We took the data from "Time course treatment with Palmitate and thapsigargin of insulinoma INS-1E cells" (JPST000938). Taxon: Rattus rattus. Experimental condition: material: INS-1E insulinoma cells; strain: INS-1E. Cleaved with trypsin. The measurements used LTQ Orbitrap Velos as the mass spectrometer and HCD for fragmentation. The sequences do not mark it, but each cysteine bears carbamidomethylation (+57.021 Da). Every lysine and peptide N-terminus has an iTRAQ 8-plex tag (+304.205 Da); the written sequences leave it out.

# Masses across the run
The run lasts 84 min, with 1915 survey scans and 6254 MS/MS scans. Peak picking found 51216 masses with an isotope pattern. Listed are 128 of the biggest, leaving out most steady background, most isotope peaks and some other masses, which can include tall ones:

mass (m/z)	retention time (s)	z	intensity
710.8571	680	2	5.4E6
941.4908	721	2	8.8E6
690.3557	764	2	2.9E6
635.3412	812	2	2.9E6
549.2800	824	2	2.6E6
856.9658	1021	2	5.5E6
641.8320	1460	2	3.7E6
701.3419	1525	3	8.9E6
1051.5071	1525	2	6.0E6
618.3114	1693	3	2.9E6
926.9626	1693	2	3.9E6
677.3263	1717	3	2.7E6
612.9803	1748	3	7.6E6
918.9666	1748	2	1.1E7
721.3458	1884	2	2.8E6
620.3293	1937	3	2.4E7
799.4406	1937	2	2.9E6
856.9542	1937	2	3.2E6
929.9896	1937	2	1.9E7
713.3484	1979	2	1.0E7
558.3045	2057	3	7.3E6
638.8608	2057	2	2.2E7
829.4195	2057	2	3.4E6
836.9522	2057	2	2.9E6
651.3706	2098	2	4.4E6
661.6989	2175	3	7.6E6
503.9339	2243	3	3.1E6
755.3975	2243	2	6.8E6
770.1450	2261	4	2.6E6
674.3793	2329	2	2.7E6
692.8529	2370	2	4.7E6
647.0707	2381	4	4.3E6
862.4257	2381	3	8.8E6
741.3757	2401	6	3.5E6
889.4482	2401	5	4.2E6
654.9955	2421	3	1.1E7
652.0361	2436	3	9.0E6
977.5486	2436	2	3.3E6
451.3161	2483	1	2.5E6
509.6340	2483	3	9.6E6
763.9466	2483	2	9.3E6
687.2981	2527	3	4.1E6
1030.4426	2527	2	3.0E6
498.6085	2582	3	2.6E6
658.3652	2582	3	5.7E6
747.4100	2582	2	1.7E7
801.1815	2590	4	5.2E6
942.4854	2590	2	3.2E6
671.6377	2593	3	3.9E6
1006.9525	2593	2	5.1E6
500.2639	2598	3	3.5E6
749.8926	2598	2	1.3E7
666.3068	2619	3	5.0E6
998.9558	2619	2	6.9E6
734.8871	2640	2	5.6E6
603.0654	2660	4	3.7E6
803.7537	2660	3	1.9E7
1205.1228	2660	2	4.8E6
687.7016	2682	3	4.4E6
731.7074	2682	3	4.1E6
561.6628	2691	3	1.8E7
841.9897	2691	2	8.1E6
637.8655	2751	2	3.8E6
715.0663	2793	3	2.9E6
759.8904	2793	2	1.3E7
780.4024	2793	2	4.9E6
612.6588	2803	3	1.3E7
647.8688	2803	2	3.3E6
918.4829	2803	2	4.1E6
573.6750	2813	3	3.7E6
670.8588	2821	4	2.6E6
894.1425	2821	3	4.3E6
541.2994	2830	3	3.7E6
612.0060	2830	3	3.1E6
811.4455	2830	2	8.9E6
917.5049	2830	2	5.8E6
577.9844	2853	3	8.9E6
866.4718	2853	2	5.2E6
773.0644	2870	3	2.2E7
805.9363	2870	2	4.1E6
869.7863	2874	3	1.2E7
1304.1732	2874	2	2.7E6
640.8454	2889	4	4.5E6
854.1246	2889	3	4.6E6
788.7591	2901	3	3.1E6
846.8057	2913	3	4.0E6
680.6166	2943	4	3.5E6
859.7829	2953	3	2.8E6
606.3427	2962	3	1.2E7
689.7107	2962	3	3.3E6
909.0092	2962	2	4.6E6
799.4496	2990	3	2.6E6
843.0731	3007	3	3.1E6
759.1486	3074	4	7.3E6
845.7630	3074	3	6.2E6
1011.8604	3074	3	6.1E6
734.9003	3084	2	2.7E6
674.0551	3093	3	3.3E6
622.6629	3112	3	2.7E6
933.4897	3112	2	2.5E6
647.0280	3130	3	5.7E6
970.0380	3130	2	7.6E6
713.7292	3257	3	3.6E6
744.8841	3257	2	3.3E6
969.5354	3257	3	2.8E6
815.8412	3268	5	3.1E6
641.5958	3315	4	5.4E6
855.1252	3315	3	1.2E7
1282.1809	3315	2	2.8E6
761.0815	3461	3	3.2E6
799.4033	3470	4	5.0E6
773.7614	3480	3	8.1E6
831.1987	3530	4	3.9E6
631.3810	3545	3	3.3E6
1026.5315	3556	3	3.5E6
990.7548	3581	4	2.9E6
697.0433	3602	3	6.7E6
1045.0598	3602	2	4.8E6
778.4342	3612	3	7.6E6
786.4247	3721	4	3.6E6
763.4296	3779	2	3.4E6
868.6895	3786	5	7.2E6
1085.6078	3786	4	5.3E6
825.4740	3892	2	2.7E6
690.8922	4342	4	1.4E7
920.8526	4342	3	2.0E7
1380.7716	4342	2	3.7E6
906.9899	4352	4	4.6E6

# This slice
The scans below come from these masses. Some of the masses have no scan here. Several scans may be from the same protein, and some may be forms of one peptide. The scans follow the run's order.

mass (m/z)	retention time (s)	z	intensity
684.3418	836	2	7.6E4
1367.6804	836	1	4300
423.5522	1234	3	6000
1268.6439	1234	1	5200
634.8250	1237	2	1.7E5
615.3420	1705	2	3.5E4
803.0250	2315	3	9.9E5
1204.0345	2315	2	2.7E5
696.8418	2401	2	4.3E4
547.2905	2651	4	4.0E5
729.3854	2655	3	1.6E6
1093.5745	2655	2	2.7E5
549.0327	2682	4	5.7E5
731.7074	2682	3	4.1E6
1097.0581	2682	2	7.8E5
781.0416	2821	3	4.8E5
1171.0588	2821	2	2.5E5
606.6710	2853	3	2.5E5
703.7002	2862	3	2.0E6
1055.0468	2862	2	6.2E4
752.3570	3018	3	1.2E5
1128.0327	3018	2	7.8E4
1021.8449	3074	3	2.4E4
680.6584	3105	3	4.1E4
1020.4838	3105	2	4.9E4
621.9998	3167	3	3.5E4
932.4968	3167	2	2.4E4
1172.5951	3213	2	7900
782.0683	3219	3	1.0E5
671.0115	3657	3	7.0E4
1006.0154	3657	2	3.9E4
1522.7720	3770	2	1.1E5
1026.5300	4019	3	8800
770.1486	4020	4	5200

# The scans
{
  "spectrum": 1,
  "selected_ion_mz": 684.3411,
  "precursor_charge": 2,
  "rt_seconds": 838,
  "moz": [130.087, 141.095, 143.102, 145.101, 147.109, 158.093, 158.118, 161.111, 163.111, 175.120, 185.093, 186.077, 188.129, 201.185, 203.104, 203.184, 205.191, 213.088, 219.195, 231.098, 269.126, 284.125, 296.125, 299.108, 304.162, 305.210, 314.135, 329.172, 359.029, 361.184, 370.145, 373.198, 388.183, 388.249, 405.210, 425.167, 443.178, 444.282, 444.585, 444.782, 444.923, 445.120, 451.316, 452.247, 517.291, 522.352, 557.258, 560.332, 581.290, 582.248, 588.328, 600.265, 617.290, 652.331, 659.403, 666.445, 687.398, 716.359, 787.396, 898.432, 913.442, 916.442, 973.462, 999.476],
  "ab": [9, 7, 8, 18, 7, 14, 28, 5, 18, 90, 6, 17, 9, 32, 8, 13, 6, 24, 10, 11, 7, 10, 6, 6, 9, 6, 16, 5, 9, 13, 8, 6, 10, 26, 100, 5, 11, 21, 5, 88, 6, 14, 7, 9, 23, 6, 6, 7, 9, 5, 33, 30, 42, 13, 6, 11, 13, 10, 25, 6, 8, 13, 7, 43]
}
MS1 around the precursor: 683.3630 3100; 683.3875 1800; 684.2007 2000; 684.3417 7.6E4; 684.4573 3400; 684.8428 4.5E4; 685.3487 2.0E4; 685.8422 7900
Fragment matches:
- y1, 175.120
- y2, 304.162
- y3, 405.210
- y5, 617.290
- y6, 716.359
- y7, 787.396
- y8, 916.442
- b1, 452.247
- b2, 581.290
- b3, 652.331
- y1-NH3, 158.093
- y3-NH3, 388.183
- y5-NH3, 600.265
- y8-H2O, 898.432
- b2-CH4SO, 517.291
- b3-CH4SO, 588.328
- b4-CH4SO, 687.398
- int PDT-H2O, 296.125
- int PDT, 314.135
- int PDTE, 443.178
- cleaved tag, 305.210
Leading candidate: M[+15.9949]EAVPDTER
Confidence: almost certain
From: (E3-independent) E2 ubiquitin-conjugating enzyme (Ube2o, A0A8I6A0W6, Rattus norvegicus)

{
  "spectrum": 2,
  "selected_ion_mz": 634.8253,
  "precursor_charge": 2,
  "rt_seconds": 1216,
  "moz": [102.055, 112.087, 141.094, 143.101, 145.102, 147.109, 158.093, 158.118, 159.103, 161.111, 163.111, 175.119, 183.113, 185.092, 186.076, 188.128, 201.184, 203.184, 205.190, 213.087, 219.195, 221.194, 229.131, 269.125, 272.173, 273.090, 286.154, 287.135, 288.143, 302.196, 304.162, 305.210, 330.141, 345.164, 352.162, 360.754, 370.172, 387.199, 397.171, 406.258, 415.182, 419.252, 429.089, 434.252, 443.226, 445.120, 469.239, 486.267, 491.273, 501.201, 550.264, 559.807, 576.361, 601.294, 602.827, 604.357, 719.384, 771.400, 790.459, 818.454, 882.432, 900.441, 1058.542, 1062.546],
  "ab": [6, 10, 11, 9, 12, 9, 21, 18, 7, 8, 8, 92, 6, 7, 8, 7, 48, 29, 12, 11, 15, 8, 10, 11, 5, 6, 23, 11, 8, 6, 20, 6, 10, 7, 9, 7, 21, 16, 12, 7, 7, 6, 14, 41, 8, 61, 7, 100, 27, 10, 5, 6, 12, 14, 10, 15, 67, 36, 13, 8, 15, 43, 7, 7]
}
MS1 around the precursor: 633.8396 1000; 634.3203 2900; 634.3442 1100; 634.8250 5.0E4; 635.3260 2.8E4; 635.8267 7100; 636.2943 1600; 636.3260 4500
Fragment matches:
- y1, 175.119
- y2, 304.162
- y4, 550.264
- b1, 434.252
- b2, 491.273
- b3, 604.357
- b4, 719.384
- b5, 818.454
- y1-NH3, 158.093
- y2-H2O, 286.154
- y2-NH3, 287.135
- y3-CH4SO, 387.199
- y4-CH4SO, 486.267
- y5-CH4SO, 601.294
- y7-CH4SO, 771.400
- a1, 406.258
- a3, 576.361
- a5, 790.459
- parent-CH4SO++, 602.827
- E immonium, 102.055
- R-NH3 immonium, 112.087
- cleaved tag, 305.210
Leading candidate: EGLDVM[+15.9949]ER
Confidence: almost certain
From: E3 ubiquitin-protein ligase MARCHF5 (Marchf5, B0BNF6, Rattus norvegicus)

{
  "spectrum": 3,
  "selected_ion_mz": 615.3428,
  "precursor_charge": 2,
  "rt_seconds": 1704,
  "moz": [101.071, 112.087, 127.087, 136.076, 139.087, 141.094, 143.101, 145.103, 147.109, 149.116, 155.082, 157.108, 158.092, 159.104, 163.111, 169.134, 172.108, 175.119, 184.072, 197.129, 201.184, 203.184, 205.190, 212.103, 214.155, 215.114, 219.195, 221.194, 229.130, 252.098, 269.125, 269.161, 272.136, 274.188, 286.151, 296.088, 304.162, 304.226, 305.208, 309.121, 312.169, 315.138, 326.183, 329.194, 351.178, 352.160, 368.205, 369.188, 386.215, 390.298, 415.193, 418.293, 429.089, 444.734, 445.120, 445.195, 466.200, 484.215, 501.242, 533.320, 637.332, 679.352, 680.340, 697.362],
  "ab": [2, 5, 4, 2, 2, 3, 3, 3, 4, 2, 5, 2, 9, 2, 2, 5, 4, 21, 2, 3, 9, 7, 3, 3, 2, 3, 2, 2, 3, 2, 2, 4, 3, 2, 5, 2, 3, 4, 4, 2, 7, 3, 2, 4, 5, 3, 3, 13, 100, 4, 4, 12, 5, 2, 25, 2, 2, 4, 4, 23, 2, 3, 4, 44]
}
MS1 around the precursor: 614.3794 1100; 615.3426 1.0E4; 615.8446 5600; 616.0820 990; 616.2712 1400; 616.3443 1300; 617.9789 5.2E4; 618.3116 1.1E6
Fragment matches:
- y1, 175.119
- y3, 329.194
- y4, 386.215
- y5, 501.242
- y7, 697.362
- b1, 418.293
- b2, 533.320
- y1-H2O, 157.108
- y1-NH3, 158.092
- y2-NH3, 215.114
- y3-NH3, 312.169
- y4-H2O, 368.205
- y4-NH3, 369.188
- y5-NH3, 484.215
- y7-H2O, 679.352
- y7-NH3, 680.340
- a1, 390.298
- int GP-CO, 127.087
- int GP, 155.082
- int PV-CO, 169.134
- int PV, 197.129
- int GPG, 212.103
- R-NH3 immonium, 112.087
- cleaved tag, 305.208
Leading candidate: LDPVDGPGR
Confidence: almost certain
From: Tensin 3 (Tns3, A0A8I6A502, Rattus norvegicus)

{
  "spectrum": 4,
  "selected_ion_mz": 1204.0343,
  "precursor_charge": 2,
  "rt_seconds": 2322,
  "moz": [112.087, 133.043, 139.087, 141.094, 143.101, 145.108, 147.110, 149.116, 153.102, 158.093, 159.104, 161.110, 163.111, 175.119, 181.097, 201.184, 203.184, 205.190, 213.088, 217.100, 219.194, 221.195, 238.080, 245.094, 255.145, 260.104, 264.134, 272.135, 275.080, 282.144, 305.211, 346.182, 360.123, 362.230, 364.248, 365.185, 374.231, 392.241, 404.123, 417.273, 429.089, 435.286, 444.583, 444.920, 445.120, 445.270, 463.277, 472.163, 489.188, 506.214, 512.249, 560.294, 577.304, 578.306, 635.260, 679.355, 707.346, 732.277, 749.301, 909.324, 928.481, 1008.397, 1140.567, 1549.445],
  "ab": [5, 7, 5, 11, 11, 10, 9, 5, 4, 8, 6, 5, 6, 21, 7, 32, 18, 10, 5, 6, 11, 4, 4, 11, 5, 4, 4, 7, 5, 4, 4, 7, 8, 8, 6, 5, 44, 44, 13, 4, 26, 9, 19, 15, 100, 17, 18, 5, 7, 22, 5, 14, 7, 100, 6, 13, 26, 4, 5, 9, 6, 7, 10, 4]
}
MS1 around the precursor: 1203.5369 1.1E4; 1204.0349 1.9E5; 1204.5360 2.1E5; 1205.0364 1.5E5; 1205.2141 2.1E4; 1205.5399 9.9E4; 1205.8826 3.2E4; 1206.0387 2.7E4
Fragment matches:
- y1, 175.119
- y3, 346.182
- y4, 506.214
- y5, 635.260
- y6, 749.301
- y7, 909.324
- y8, 1008.397
- b1, 392.241
- b2, 463.277
- b3, 578.306
- b4, 707.346
- y1-NH3, 158.093
- y2-NH3, 272.135
- y4-NH3, 489.188
- y6-NH3, 732.277
- b2-H2O, 445.270
- b3-H2O, 560.294
- a1, 364.248
- a2, 435.286
- a4, 679.355
- int CNE, 404.123
- R-NH3 immonium, 112.087
- C(cam) immonium, 133.043
- cleaved tag, 305.211
Leading candidate: SADEPM[+15.9949]TTFVVCNECGNR
Confidence: almost certain
From: Transcription elongation factor A protein 1 (Tcea1, Q4KLL0, Rattus norvegicus)

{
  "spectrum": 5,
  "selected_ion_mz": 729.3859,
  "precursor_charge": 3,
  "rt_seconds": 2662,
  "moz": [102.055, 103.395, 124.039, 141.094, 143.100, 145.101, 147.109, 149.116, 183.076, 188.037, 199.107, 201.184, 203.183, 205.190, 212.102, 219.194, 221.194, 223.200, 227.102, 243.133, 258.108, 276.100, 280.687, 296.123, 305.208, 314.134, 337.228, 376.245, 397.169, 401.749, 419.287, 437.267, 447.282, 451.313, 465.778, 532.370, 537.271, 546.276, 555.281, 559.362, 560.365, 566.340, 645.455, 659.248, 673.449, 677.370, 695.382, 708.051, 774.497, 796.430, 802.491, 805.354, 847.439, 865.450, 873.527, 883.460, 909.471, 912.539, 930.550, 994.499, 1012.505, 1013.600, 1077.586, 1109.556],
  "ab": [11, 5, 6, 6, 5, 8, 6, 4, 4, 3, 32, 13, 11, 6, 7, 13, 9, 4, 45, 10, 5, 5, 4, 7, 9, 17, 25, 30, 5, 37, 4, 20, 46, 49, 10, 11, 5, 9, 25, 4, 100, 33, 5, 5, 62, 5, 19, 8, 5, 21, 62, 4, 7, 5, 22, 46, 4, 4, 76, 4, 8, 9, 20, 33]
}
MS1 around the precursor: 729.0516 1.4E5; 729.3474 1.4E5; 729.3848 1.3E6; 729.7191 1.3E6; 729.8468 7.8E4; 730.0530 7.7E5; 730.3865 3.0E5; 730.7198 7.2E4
Fragment matches:
- y1, 451.313
- y2, 566.340
- y3, 695.382
- y4, 796.430
- y5, 883.460
- y6, 1012.505
- y7, 1109.556
- y7++, 555.281
- b1, 376.245
- b2, 447.282
- b3, 560.365
- b4, 673.449
- b5, 802.491
- b6, 873.527
- b7, 930.550
- b8, 1077.586
- y3-H2O, 677.370
- y5-H2O, 865.450
- y6-H2O, 994.499
- y7-H2O++, 546.276
- b7-H2O, 912.539
- a2, 419.287
- a3, 532.370
- a4, 645.455
- a5, 774.497
- parent-CH4SO+++, 708.051
- int PE-CO, 199.107
- int PE, 227.102
- int LE, 243.133
- int EAG, 258.108
- int AGM[+15.9949], 276.100
- int PES-H2O, 296.123
- int PES, 314.134
- int PESTED, 659.248
- E immonium, 102.055
- cleaved tag, 305.208
Leading candidate: AALLEAGM[+15.9949]PESTEDK
Confidence: almost certain
From: (E3-independent) E2 ubiquitin-conjugating enzyme (Ube2o, A0A8I6A0W6, Rattus norvegicus)

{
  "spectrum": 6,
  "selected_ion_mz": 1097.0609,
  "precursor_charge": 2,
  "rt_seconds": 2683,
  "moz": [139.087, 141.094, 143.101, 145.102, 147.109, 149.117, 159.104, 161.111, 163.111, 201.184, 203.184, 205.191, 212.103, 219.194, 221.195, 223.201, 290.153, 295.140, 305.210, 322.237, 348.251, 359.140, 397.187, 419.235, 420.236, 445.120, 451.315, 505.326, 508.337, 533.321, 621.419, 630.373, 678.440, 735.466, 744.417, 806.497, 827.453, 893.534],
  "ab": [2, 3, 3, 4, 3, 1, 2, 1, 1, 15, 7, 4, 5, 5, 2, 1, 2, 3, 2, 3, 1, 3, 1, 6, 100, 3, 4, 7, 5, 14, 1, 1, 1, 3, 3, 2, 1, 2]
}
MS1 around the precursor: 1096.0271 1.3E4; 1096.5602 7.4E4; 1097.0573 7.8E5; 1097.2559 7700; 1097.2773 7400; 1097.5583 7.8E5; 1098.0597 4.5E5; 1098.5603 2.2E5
Fragment matches:
- y1, 451.315
- y2, 508.337
- y3, 621.419
- y4, 678.440
- y5, 735.466
- y6, 806.497
- y7, 893.534
- b1, 420.236
- b2, 533.321
- b3, 630.373
- b4, 744.417
- b5-CH4SO, 827.453
- a2, 505.326
- int PN, 212.103
- int PNM[+15.9949], 359.140
- cleaved tag, 305.210
Leading candidate: DIPNM[+15.9949]FM[+15.9949]DSAGGLGK
Confidence: almost certain
From: Erlin-2 (Erlin2, B5DEH2, Rattus norvegicus)

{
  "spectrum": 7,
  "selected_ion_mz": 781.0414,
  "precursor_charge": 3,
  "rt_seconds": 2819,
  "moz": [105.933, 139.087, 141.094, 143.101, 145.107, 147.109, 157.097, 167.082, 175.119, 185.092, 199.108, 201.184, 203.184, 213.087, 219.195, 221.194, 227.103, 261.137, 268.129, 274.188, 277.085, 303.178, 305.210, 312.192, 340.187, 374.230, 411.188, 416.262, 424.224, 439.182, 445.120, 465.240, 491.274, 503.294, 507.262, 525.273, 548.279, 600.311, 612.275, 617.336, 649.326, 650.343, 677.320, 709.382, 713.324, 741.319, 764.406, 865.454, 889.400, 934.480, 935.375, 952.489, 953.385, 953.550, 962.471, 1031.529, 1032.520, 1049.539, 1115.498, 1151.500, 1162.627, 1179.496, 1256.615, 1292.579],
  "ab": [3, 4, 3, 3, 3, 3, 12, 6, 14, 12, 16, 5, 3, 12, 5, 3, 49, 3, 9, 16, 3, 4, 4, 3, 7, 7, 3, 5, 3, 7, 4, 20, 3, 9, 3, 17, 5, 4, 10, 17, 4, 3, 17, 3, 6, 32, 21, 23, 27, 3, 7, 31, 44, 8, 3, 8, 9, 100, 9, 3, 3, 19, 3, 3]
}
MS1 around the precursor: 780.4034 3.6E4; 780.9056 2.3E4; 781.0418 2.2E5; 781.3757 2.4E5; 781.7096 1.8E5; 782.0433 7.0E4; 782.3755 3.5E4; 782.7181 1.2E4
Fragment matches:
- y1, 175.119
- y2, 303.178
- y3, 416.262
- y4, 503.294
- y5, 617.336
- y6, 764.406
- y7, 865.454
- y8, 952.489
- y9, 1049.539
- y9++, 525.273
- y10, 1162.627
- b1, 465.240
- b2, 612.275
- b3, 741.319
- b7, 1179.496
- b8, 1292.579
- y5-NH3, 600.311
- y7-H2O++, 424.224
- y8-H2O, 934.480
- y9-H2O, 1031.529
- y9-NH3, 1032.520
- b2-CH4SO, 548.279
- b3-CH4SO, 677.320
- b5-CH4SO, 889.400
- b7-CH4SO, 1115.498
- a3, 713.324
- a7, 1151.500
- int PS-CO, 157.097
- int PS-H2O, 167.082
- int PS, 185.092
- int EP-CO, 199.108
- int PD, 213.087
- int EP, 227.103
- int M[+15.9949]E, 277.085
- int PEI, 340.187
- int EPDP, 439.182
- int PDPEIP, 649.326
- cleaved tag, 305.210
Leading candidate: CM[+15.9949]EPDPEIPSTFNSLQR
Confidence: almost certain
From: ADP-ribosylhydrolase ARH3 (Adprs, F7FP45, Rattus norvegicus)

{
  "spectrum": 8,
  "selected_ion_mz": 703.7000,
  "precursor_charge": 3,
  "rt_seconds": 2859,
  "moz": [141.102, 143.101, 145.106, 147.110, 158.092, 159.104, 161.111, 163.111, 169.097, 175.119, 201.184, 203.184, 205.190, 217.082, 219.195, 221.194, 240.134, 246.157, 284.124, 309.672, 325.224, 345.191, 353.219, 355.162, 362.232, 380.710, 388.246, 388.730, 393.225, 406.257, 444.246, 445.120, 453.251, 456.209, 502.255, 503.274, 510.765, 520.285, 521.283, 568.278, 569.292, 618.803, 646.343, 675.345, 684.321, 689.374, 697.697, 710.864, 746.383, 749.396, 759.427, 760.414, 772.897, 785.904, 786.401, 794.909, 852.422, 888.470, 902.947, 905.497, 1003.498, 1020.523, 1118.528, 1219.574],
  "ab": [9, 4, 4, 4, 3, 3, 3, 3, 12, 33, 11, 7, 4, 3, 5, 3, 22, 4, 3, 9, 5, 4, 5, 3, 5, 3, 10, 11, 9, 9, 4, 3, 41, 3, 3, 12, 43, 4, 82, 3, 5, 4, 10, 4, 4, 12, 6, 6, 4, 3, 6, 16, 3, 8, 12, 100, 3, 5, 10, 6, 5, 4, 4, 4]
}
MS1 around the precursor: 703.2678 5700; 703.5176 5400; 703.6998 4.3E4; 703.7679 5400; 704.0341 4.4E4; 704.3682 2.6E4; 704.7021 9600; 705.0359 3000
Fragment matches:
- y1, 175.119
- y2, 246.157
- y3, 393.225
- y6++, 388.730
- y7, 905.497
- y7++, 453.251
- y8, 1020.523
- y8++, 510.765
- y9++, 568.278
- y10++, 618.803
- y11++, 675.345
- y12++, 710.864
- y13++, 746.383
- y14++, 794.909
- y15++, 852.422
- b1, 406.257
- b2, 521.283
- b4, 689.374
- b5, 760.414
- y1-NH3, 158.092
- y5-NH3, 646.343
- y6-NH3, 759.427
- y7-NH3, 888.470
- y7-H2O++, 444.246
- y8-NH3, 1003.498
- y8-NH3++, 502.255
- y9-NH3, 1118.528
- y10-NH3, 1219.574
- y14-H2O++, 785.904
- y14-NH3++, 786.401
- b2-H2O, 503.274
- parent-H2O+++, 697.697
- int PA-CO, 141.102
- int PA, 169.097
- int TD, 217.082
- int PAA, 240.134
- int DPA, 284.124
- int PAAL, 353.219
- int DPAA, 355.162
- int PAALTD, 569.292
Leading candidate: TDPAALTDDEINRFAR
Confidence: almost certain
From: C-1-tetrahydrofolate synthase, cytoplasmic (Mthfd1, P27653, Rattus norvegicus)

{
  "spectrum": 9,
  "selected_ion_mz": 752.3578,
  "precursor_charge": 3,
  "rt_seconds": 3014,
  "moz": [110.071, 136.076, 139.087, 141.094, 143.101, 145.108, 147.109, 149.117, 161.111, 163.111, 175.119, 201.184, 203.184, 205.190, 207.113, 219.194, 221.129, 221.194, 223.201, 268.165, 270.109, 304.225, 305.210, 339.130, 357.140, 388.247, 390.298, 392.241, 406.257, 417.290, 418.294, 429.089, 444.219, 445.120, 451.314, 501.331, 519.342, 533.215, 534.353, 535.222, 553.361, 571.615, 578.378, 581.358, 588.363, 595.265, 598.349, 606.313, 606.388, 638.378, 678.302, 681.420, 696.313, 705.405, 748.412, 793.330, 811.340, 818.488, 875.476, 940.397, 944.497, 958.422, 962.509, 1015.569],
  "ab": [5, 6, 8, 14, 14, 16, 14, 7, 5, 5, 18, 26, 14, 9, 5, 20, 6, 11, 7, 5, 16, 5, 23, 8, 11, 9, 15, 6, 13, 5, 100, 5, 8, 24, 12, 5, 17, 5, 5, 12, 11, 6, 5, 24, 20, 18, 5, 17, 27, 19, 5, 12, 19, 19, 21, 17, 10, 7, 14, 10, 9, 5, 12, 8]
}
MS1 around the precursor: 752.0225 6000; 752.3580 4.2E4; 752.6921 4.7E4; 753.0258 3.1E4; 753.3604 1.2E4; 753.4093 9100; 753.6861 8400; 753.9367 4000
Fragment matches:
- y1, 175.119
- y4, 595.265
- y5, 696.313
- y6, 811.340
- b1, 406.257
- b2, 519.342
- b6, 875.476
- b7, 962.509
- y5-H2O, 678.302
- y6-H2O, 793.330
- y7-H2O, 940.397
- b2-H2O, 501.331
- b3-H2O, 588.363
- b7-H2O, 944.497
- a3, 578.378
- int PGD, 270.109
- int SPGD, 357.140
- Y immonium, 136.076
- cleaved tag, 305.210
Leading candidate: TLSPGDSFSTFDTPYCR
Confidence: almost certain
From: Omega-amidase NIT2 (Nit2, Q497B0, Rattus norvegicus)

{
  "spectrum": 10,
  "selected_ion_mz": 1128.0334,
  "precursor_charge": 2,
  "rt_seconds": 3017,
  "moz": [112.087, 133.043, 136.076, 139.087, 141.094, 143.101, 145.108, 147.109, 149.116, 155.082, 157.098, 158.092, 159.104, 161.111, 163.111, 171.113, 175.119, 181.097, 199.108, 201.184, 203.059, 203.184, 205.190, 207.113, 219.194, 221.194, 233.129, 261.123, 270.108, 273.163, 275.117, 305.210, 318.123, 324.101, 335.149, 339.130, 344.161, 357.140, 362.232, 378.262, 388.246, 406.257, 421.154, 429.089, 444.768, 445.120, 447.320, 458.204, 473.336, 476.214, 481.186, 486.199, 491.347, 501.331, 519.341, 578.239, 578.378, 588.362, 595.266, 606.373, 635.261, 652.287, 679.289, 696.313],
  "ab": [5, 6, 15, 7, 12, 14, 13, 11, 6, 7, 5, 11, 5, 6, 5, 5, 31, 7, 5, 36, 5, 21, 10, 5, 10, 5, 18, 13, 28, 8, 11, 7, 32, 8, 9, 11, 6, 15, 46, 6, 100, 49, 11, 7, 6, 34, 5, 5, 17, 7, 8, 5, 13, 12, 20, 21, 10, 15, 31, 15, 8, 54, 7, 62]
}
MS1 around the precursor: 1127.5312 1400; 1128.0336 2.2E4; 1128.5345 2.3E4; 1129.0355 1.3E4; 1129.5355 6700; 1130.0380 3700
The same neutral mass as scan 9, in a different charge state and at about the same time. Shared peaks include that scan's b1, b2, y1, y4 and y5.
Fragment matches:
- y1, 175.119
- y2, 335.149
- y4, 595.266
- y5, 696.313
- b1, 406.257
- b2, 519.341
- b3, 606.373
- y1-NH3, 158.092
- y2-NH3, 318.123
- y3-NH3, 481.186
- y4-NH3, 578.239
- y5-NH3, 679.289
- b2-H2O, 501.331
- b3-H2O, 588.362
- a1, 378.262
- a2, 491.347
- a3, 578.378
- int PGD, 270.108
- int SPGD, 357.140
- int PYC, 421.154
- R-NH3 immonium, 112.087
- C(cam) immonium, 133.043
- Y immonium, 136.076
- cleaved tag, 305.210
Leading candidate: TLSPGDSFSTFDTPYCR
Confidence: highly likely
From: Omega-amidase NIT2 (Nit2, Q497B0, Rattus norvegicus)

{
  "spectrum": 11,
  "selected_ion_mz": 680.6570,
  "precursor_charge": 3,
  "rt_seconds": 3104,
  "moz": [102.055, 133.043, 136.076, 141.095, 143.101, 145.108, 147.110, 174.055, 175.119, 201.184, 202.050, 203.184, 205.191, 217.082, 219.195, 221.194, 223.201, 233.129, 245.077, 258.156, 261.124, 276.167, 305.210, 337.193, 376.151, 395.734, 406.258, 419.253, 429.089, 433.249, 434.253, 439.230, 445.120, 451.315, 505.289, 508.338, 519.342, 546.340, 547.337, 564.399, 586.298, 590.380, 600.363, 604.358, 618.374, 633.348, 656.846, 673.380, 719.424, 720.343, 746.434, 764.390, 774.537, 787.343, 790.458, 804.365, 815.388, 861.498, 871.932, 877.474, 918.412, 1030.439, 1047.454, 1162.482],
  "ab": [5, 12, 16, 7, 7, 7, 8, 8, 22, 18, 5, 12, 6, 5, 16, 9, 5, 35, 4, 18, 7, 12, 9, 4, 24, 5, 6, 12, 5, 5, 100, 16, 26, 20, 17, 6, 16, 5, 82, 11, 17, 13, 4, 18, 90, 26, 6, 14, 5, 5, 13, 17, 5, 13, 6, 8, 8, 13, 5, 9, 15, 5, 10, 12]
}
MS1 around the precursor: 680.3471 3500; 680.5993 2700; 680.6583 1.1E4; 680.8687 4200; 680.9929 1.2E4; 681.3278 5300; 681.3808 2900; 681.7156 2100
Fragment matches:
- y1, 175.119
- y2, 276.167
- y3, 439.230
- y4, 586.298
- y5, 804.365
- y6, 918.412
- y7, 1047.454
- y8, 1162.482
- b1, 434.253
- b2, 547.337
- b3, 618.374
- y2-H2O, 258.156
- y5-NH3, 787.343
- b3-H2O, 600.363
- a1, 406.258
- a2, 519.342
- a3, 590.380
- int DE-CO, 217.082
- int PY-CO, 233.129
- int DE, 245.077
- int PY, 261.124
- int PYD, 376.151
- E immonium, 102.055
- Y immonium, 136.076
- cleaved tag, 305.210
Leading candidate: ELAPYDENW[+31.9898]FYTR
Confidence: highly likely
From: Small ribosomal subunit protein eS19 (Rps19, P17074, Rattus norvegicus)

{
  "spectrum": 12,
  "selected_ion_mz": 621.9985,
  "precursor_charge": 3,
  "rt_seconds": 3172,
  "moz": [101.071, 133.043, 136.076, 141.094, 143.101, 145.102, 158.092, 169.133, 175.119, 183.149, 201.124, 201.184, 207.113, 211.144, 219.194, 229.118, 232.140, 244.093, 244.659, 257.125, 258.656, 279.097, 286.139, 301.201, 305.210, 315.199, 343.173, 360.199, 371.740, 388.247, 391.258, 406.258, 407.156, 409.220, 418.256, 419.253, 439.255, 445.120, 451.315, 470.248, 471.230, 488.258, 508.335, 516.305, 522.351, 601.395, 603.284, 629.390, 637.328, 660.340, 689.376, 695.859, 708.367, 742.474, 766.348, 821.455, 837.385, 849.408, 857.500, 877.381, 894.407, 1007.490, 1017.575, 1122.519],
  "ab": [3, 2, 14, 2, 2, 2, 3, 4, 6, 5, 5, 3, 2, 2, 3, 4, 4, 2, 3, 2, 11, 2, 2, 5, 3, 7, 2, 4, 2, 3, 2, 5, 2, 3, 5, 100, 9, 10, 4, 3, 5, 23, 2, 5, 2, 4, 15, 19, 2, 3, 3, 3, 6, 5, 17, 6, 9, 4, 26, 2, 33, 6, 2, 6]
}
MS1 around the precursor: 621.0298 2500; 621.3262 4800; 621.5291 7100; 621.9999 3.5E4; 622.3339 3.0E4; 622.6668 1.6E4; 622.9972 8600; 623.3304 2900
Fragment matches:
- y1, 175.119
- y2, 232.140
- y3, 360.199
- y4, 488.258
- y5, 603.284
- y6, 766.348
- y7, 837.385
- y8, 894.407
- y9, 1007.490
- y10, 1122.519
- b1, 419.253
- b2, 516.305
- b3, 629.390
- b4, 742.474
- b5, 857.500
- y1-NH3, 158.092
- y3-NH3, 343.173
- y4-H2O, 470.248
- y4-NH3, 471.230
- y8-NH3, 877.381
- a1, 391.258
- a3, 601.395
- int PL-CO, 183.149
- int LD-CO, 201.124
- int PL, 211.144
- int LD, 229.118
- int DQ, 244.093
- int QQ, 257.125
- int YD, 279.097
- int DLG, 286.139
- int YDQ, 407.156
- int PLLD, 439.255
- Q immonium, 101.071
- Y immonium, 136.076
- cleaved tag, 305.210
Leading candidate: NPLLDLGAYDQQGR
Confidence: almost certain
From: Nuclear pore membrane glycoprotein 210 (Nup210, P11654, Rattus norvegicus)

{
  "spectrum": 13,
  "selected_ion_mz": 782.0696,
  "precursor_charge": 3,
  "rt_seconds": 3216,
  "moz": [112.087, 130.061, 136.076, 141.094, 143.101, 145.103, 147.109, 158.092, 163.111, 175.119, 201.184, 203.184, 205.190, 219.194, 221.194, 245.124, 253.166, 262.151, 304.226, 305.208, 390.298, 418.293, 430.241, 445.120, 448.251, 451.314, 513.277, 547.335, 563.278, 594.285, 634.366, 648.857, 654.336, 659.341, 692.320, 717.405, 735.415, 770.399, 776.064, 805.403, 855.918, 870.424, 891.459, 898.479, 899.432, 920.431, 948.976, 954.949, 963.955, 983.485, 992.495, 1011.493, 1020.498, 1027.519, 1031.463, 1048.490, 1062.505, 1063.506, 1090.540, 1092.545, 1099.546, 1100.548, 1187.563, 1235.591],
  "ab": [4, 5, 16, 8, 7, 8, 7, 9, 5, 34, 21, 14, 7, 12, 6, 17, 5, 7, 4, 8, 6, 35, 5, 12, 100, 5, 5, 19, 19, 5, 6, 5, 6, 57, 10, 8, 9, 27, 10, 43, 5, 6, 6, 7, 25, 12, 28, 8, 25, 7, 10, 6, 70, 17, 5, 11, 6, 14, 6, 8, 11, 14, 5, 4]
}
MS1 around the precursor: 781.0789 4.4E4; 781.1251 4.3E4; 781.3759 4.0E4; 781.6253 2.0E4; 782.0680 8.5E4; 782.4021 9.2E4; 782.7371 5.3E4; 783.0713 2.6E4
Fragment matches:
- y1, 175.119
- y2, 262.151
- y4, 448.251
- y5, 563.278
- y6, 692.320
- y7, 805.403
- y8, 920.431
- y9, 1048.490
- y11++, 659.341
- y14++, 855.918
- y15++, 899.432
- y16++, 963.955
- b1, 418.293
- b2, 547.335
- b3, 634.366
- b4, 735.415
- b5, 898.479
- b6, 1027.519
- b8++, 648.857
- b10++, 770.399
- b12++, 891.459
- b13++, 948.976
- b14++, 992.495
- y1-NH3, 158.092
- y2-NH3, 245.124
- y4-H2O, 430.241
- y9-NH3, 1031.463
- y10-NH3, 1187.563
- y10-NH3++, 594.285
- y16-H2O++, 954.949
- b4-H2O, 717.405
- b14-H2O++, 983.485
- a1, 390.298
- parent-H2O+++, 776.064
- int IRQD, 513.277
- R-NH3 immonium, 112.087
- Y immonium, 136.076
- cleaved tag, 305.208
Leading candidate: LESTYEIRQDIEDSVSR
Confidence: almost certain
From: RNA helicase aquarius (Aqr, A6HP79, Rattus norvegicus)

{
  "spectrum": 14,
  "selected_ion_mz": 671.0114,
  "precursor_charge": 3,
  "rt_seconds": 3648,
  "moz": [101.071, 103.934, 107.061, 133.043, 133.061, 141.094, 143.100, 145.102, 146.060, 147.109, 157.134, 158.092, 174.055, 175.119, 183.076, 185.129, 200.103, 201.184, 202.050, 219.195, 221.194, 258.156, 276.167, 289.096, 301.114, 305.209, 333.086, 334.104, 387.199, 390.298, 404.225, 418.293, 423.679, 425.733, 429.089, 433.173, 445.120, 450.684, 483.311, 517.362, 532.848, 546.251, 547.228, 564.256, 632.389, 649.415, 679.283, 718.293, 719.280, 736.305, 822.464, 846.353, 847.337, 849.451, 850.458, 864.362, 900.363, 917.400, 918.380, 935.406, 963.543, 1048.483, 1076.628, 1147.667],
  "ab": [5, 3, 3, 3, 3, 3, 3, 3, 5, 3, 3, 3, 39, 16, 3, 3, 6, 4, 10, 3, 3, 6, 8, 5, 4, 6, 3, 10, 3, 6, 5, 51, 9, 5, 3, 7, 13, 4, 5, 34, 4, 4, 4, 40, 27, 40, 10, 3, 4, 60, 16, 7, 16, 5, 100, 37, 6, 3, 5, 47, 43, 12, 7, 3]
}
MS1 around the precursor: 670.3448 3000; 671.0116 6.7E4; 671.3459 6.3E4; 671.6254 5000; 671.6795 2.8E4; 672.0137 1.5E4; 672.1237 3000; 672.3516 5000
Fragment matches:
- y1, 175.119
- y2, 276.167
- y3, 404.225
- y4, 564.256
- y5, 679.283
- y6, 736.305
- y7, 864.362
- y8, 935.406
- y9, 1048.483
- b1, 418.293
- b2, 517.362
- b3, 632.389
- b4, 850.458
- b5, 963.543
- b6, 1076.628
- b7, 1147.667
- y1-NH3, 158.092
- y2-H2O, 258.156
- y3-NH3, 387.199
- y4-H2O, 546.251
- y4-NH3, 547.228
- y6-H2O, 718.293
- y6-NH3, 719.280
- y7-H2O, 846.353
- y7-NH3, 847.337
- y7-H2O++, 423.679
- y8-NH3, 918.380
- a1, 390.298
- a4, 822.464
- int LA-CO, 157.134
- int LA, 185.129
- int AQ, 200.103
- int CQ, 289.096
- int QGD, 301.114
- int GDC, 333.086
- int DW[+31.9898], 334.104
- int VDW[+31.9898], 433.173
- Q immonium, 101.071
- C(cam) immonium, 133.043
- cleaved tag, 305.209
Leading candidate: LVDW[+31.9898]LLAQGDCQTR
Confidence: highly likely
From: Phosphatidylinositol 3,4,5-trisphosphate-dependent Rac exchanger 1 protein (Prex1, A0A8I6GLR6, Rattus norvegicus)

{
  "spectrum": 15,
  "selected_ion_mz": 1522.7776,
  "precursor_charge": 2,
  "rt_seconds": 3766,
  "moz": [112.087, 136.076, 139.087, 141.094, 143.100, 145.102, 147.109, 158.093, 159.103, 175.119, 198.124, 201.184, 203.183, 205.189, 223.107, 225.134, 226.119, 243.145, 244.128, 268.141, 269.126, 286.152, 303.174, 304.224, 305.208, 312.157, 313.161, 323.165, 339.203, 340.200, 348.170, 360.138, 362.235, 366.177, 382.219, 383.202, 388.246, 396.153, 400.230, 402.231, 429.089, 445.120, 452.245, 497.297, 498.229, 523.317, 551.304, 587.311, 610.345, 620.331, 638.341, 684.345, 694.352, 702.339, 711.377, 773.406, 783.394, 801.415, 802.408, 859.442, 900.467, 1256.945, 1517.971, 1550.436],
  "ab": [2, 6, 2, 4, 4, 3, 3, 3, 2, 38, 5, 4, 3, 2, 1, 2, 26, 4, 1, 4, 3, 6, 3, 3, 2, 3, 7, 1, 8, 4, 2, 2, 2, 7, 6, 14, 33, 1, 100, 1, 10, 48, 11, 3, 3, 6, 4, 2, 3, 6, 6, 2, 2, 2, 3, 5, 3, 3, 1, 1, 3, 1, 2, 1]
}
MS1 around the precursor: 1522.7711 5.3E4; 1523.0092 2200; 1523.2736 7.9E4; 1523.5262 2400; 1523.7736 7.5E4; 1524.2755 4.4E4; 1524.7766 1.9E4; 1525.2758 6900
Fragment matches: no assignments
Leading candidate: unknown

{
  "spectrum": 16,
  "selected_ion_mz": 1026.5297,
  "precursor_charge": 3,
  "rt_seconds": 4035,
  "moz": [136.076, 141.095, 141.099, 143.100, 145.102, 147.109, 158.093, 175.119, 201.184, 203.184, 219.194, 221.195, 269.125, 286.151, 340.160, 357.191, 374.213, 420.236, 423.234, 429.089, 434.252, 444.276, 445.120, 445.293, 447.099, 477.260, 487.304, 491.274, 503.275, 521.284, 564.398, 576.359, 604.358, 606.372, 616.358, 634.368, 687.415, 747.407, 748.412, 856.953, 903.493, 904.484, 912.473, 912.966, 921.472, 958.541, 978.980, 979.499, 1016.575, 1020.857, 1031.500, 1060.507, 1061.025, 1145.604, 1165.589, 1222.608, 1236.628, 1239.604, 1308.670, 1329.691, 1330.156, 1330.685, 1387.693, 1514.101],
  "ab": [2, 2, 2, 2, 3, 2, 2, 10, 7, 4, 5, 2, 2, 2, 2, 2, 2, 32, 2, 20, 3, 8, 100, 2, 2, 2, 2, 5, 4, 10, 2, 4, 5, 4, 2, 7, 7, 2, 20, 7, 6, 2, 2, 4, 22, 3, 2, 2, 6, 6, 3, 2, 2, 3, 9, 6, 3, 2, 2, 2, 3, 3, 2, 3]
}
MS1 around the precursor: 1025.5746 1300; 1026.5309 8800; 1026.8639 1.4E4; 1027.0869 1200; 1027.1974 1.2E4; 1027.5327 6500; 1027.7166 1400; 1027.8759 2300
Fragment matches:
- y1, 175.119
- y3, 374.213
- y4, 487.304
- y6, 687.415
- y8, 903.493
- y9, 1016.575
- y10, 1145.604
- y11, 1308.670
- y14++, 856.953
- y15++, 921.472
- y16++, 978.980
- y17++, 1060.507
- y19++, 1165.589
- y20++, 1222.608
- y22++, 1329.691
- b1, 420.236
- b2, 521.284
- b3, 634.368
- b4, 748.412
- b6, 958.541
- b8, 1236.628
- b14++, 1031.500
- b18++, 1239.604
- y1-NH3, 158.093
- y2-NH3, 286.151
- y3-NH3, 357.191
- y15-H2O++, 912.473
- y15-NH3++, 912.966
- b2-H2O, 503.275
- b3-H2O, 616.358
- a3, 606.372
- parent-NH3+++, 1020.857
- Y immonium, 136.076
- y8 13C, 904.484
- y16++ 13C, 979.499
- y17++ 13C, 1061.025
Leading candidate: DTINPLYDETFRYEISESLLAQR
Confidence: almost certain
From: Synaptotagmin-like protein 4 (Sytl4, Q8VHQ7, Rattus norvegicus)

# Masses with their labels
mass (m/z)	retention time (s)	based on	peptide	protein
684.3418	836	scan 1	M[+15.9949]EAVPDTER	Ube2o
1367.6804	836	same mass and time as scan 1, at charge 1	M[+15.9949]EAVPDTER	Ube2o
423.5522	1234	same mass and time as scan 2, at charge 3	EGLDVM[+15.9949]ER	Marchf5
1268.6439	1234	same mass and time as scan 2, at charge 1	EGLDVM[+15.9949]ER	Marchf5
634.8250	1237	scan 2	EGLDVM[+15.9949]ER	Marchf5
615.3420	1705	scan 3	LDPVDGPGR	Tns3
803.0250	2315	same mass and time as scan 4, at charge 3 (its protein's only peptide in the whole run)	SADEPM[+15.9949]TTFVVCNECGNR	Tcea1 (rests on one peptide)
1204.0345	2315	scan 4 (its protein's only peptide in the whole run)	SADEPM[+15.9949]TTFVVCNECGNR	Tcea1 (rests on one peptide)
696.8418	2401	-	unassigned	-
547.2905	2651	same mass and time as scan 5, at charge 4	AALLEAGM[+15.9949]PESTEDK	Ube2o
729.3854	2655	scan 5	AALLEAGM[+15.9949]PESTEDK	Ube2o
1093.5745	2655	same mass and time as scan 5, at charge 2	AALLEAGM[+15.9949]PESTEDK	Ube2o
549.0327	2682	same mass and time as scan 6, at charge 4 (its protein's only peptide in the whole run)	DIPNM[+15.9949]FM[+15.9949]DSAGGLGK	Erlin2 (rests on one peptide)
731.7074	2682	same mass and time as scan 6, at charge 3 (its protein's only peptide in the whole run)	DIPNM[+15.9949]FM[+15.9949]DSAGGLGK	Erlin2 (rests on one peptide)
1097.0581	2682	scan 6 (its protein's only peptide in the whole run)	DIPNM[+15.9949]FM[+15.9949]DSAGGLGK	Erlin2 (rests on one peptide)
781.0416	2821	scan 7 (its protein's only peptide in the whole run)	CM[+15.9949]EPDPEIPSTFNSLQR	Adprs (rests on one peptide)
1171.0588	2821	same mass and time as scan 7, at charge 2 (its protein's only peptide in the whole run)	CM[+15.9949]EPDPEIPSTFNSLQR	Adprs (rests on one peptide)
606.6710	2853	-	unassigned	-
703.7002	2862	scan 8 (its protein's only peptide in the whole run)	TDPAALTDDEINRFAR	Mthfd1 (rests on one peptide)
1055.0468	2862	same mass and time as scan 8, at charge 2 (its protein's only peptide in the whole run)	TDPAALTDDEINRFAR	Mthfd1 (rests on one peptide)
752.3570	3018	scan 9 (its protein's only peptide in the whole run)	TLSPGDSFSTFDTPYCR	Nit2 (rests on one peptide)
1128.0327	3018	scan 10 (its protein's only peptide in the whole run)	TLSPGDSFSTFDTPYCR	Nit2 (rests on one peptide)
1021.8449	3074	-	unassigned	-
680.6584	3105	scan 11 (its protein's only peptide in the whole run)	ELAPYDENW[+31.9898]FYTR	Rps19 (rests on one peptide)
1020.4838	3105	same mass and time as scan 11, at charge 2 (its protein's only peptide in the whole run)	ELAPYDENW[+31.9898]FYTR	Rps19 (rests on one peptide)
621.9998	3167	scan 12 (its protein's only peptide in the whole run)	NPLLDLGAYDQQGR	Nup210 (rests on one peptide)
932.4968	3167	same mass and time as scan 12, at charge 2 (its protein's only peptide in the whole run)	NPLLDLGAYDQQGR	Nup210 (rests on one peptide)
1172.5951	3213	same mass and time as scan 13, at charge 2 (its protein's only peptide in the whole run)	LESTYEIRQDIEDSVSR	Aqr (rests on one peptide)
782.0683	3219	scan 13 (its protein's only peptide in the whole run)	LESTYEIRQDIEDSVSR	Aqr (rests on one peptide)
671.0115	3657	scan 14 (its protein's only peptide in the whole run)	LVDW[+31.9898]LLAQGDCQTR	Prex1 (rests on one peptide)
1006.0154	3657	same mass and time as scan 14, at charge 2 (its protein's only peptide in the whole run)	LVDW[+31.9898]LLAQGDCQTR	Prex1 (rests on one peptide)
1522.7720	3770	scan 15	unassigned	-
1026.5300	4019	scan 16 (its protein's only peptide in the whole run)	DTINPLYDETFRYEISESLLAQR	Sytl4 (rests on one peptide)
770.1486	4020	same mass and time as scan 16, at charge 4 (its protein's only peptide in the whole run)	DTINPLYDETFRYEISESLLAQR	Sytl4 (rests on one peptide)

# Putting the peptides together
- Scans 1 and 5: 2 peptides of (E3-independent) E2 ubiquitin-conjugating enzyme (Ube2o, A0A8I6A0W6, Rattus norvegicus). These scans cover residues 879-887 and 1277-1291 of its 1291 residues.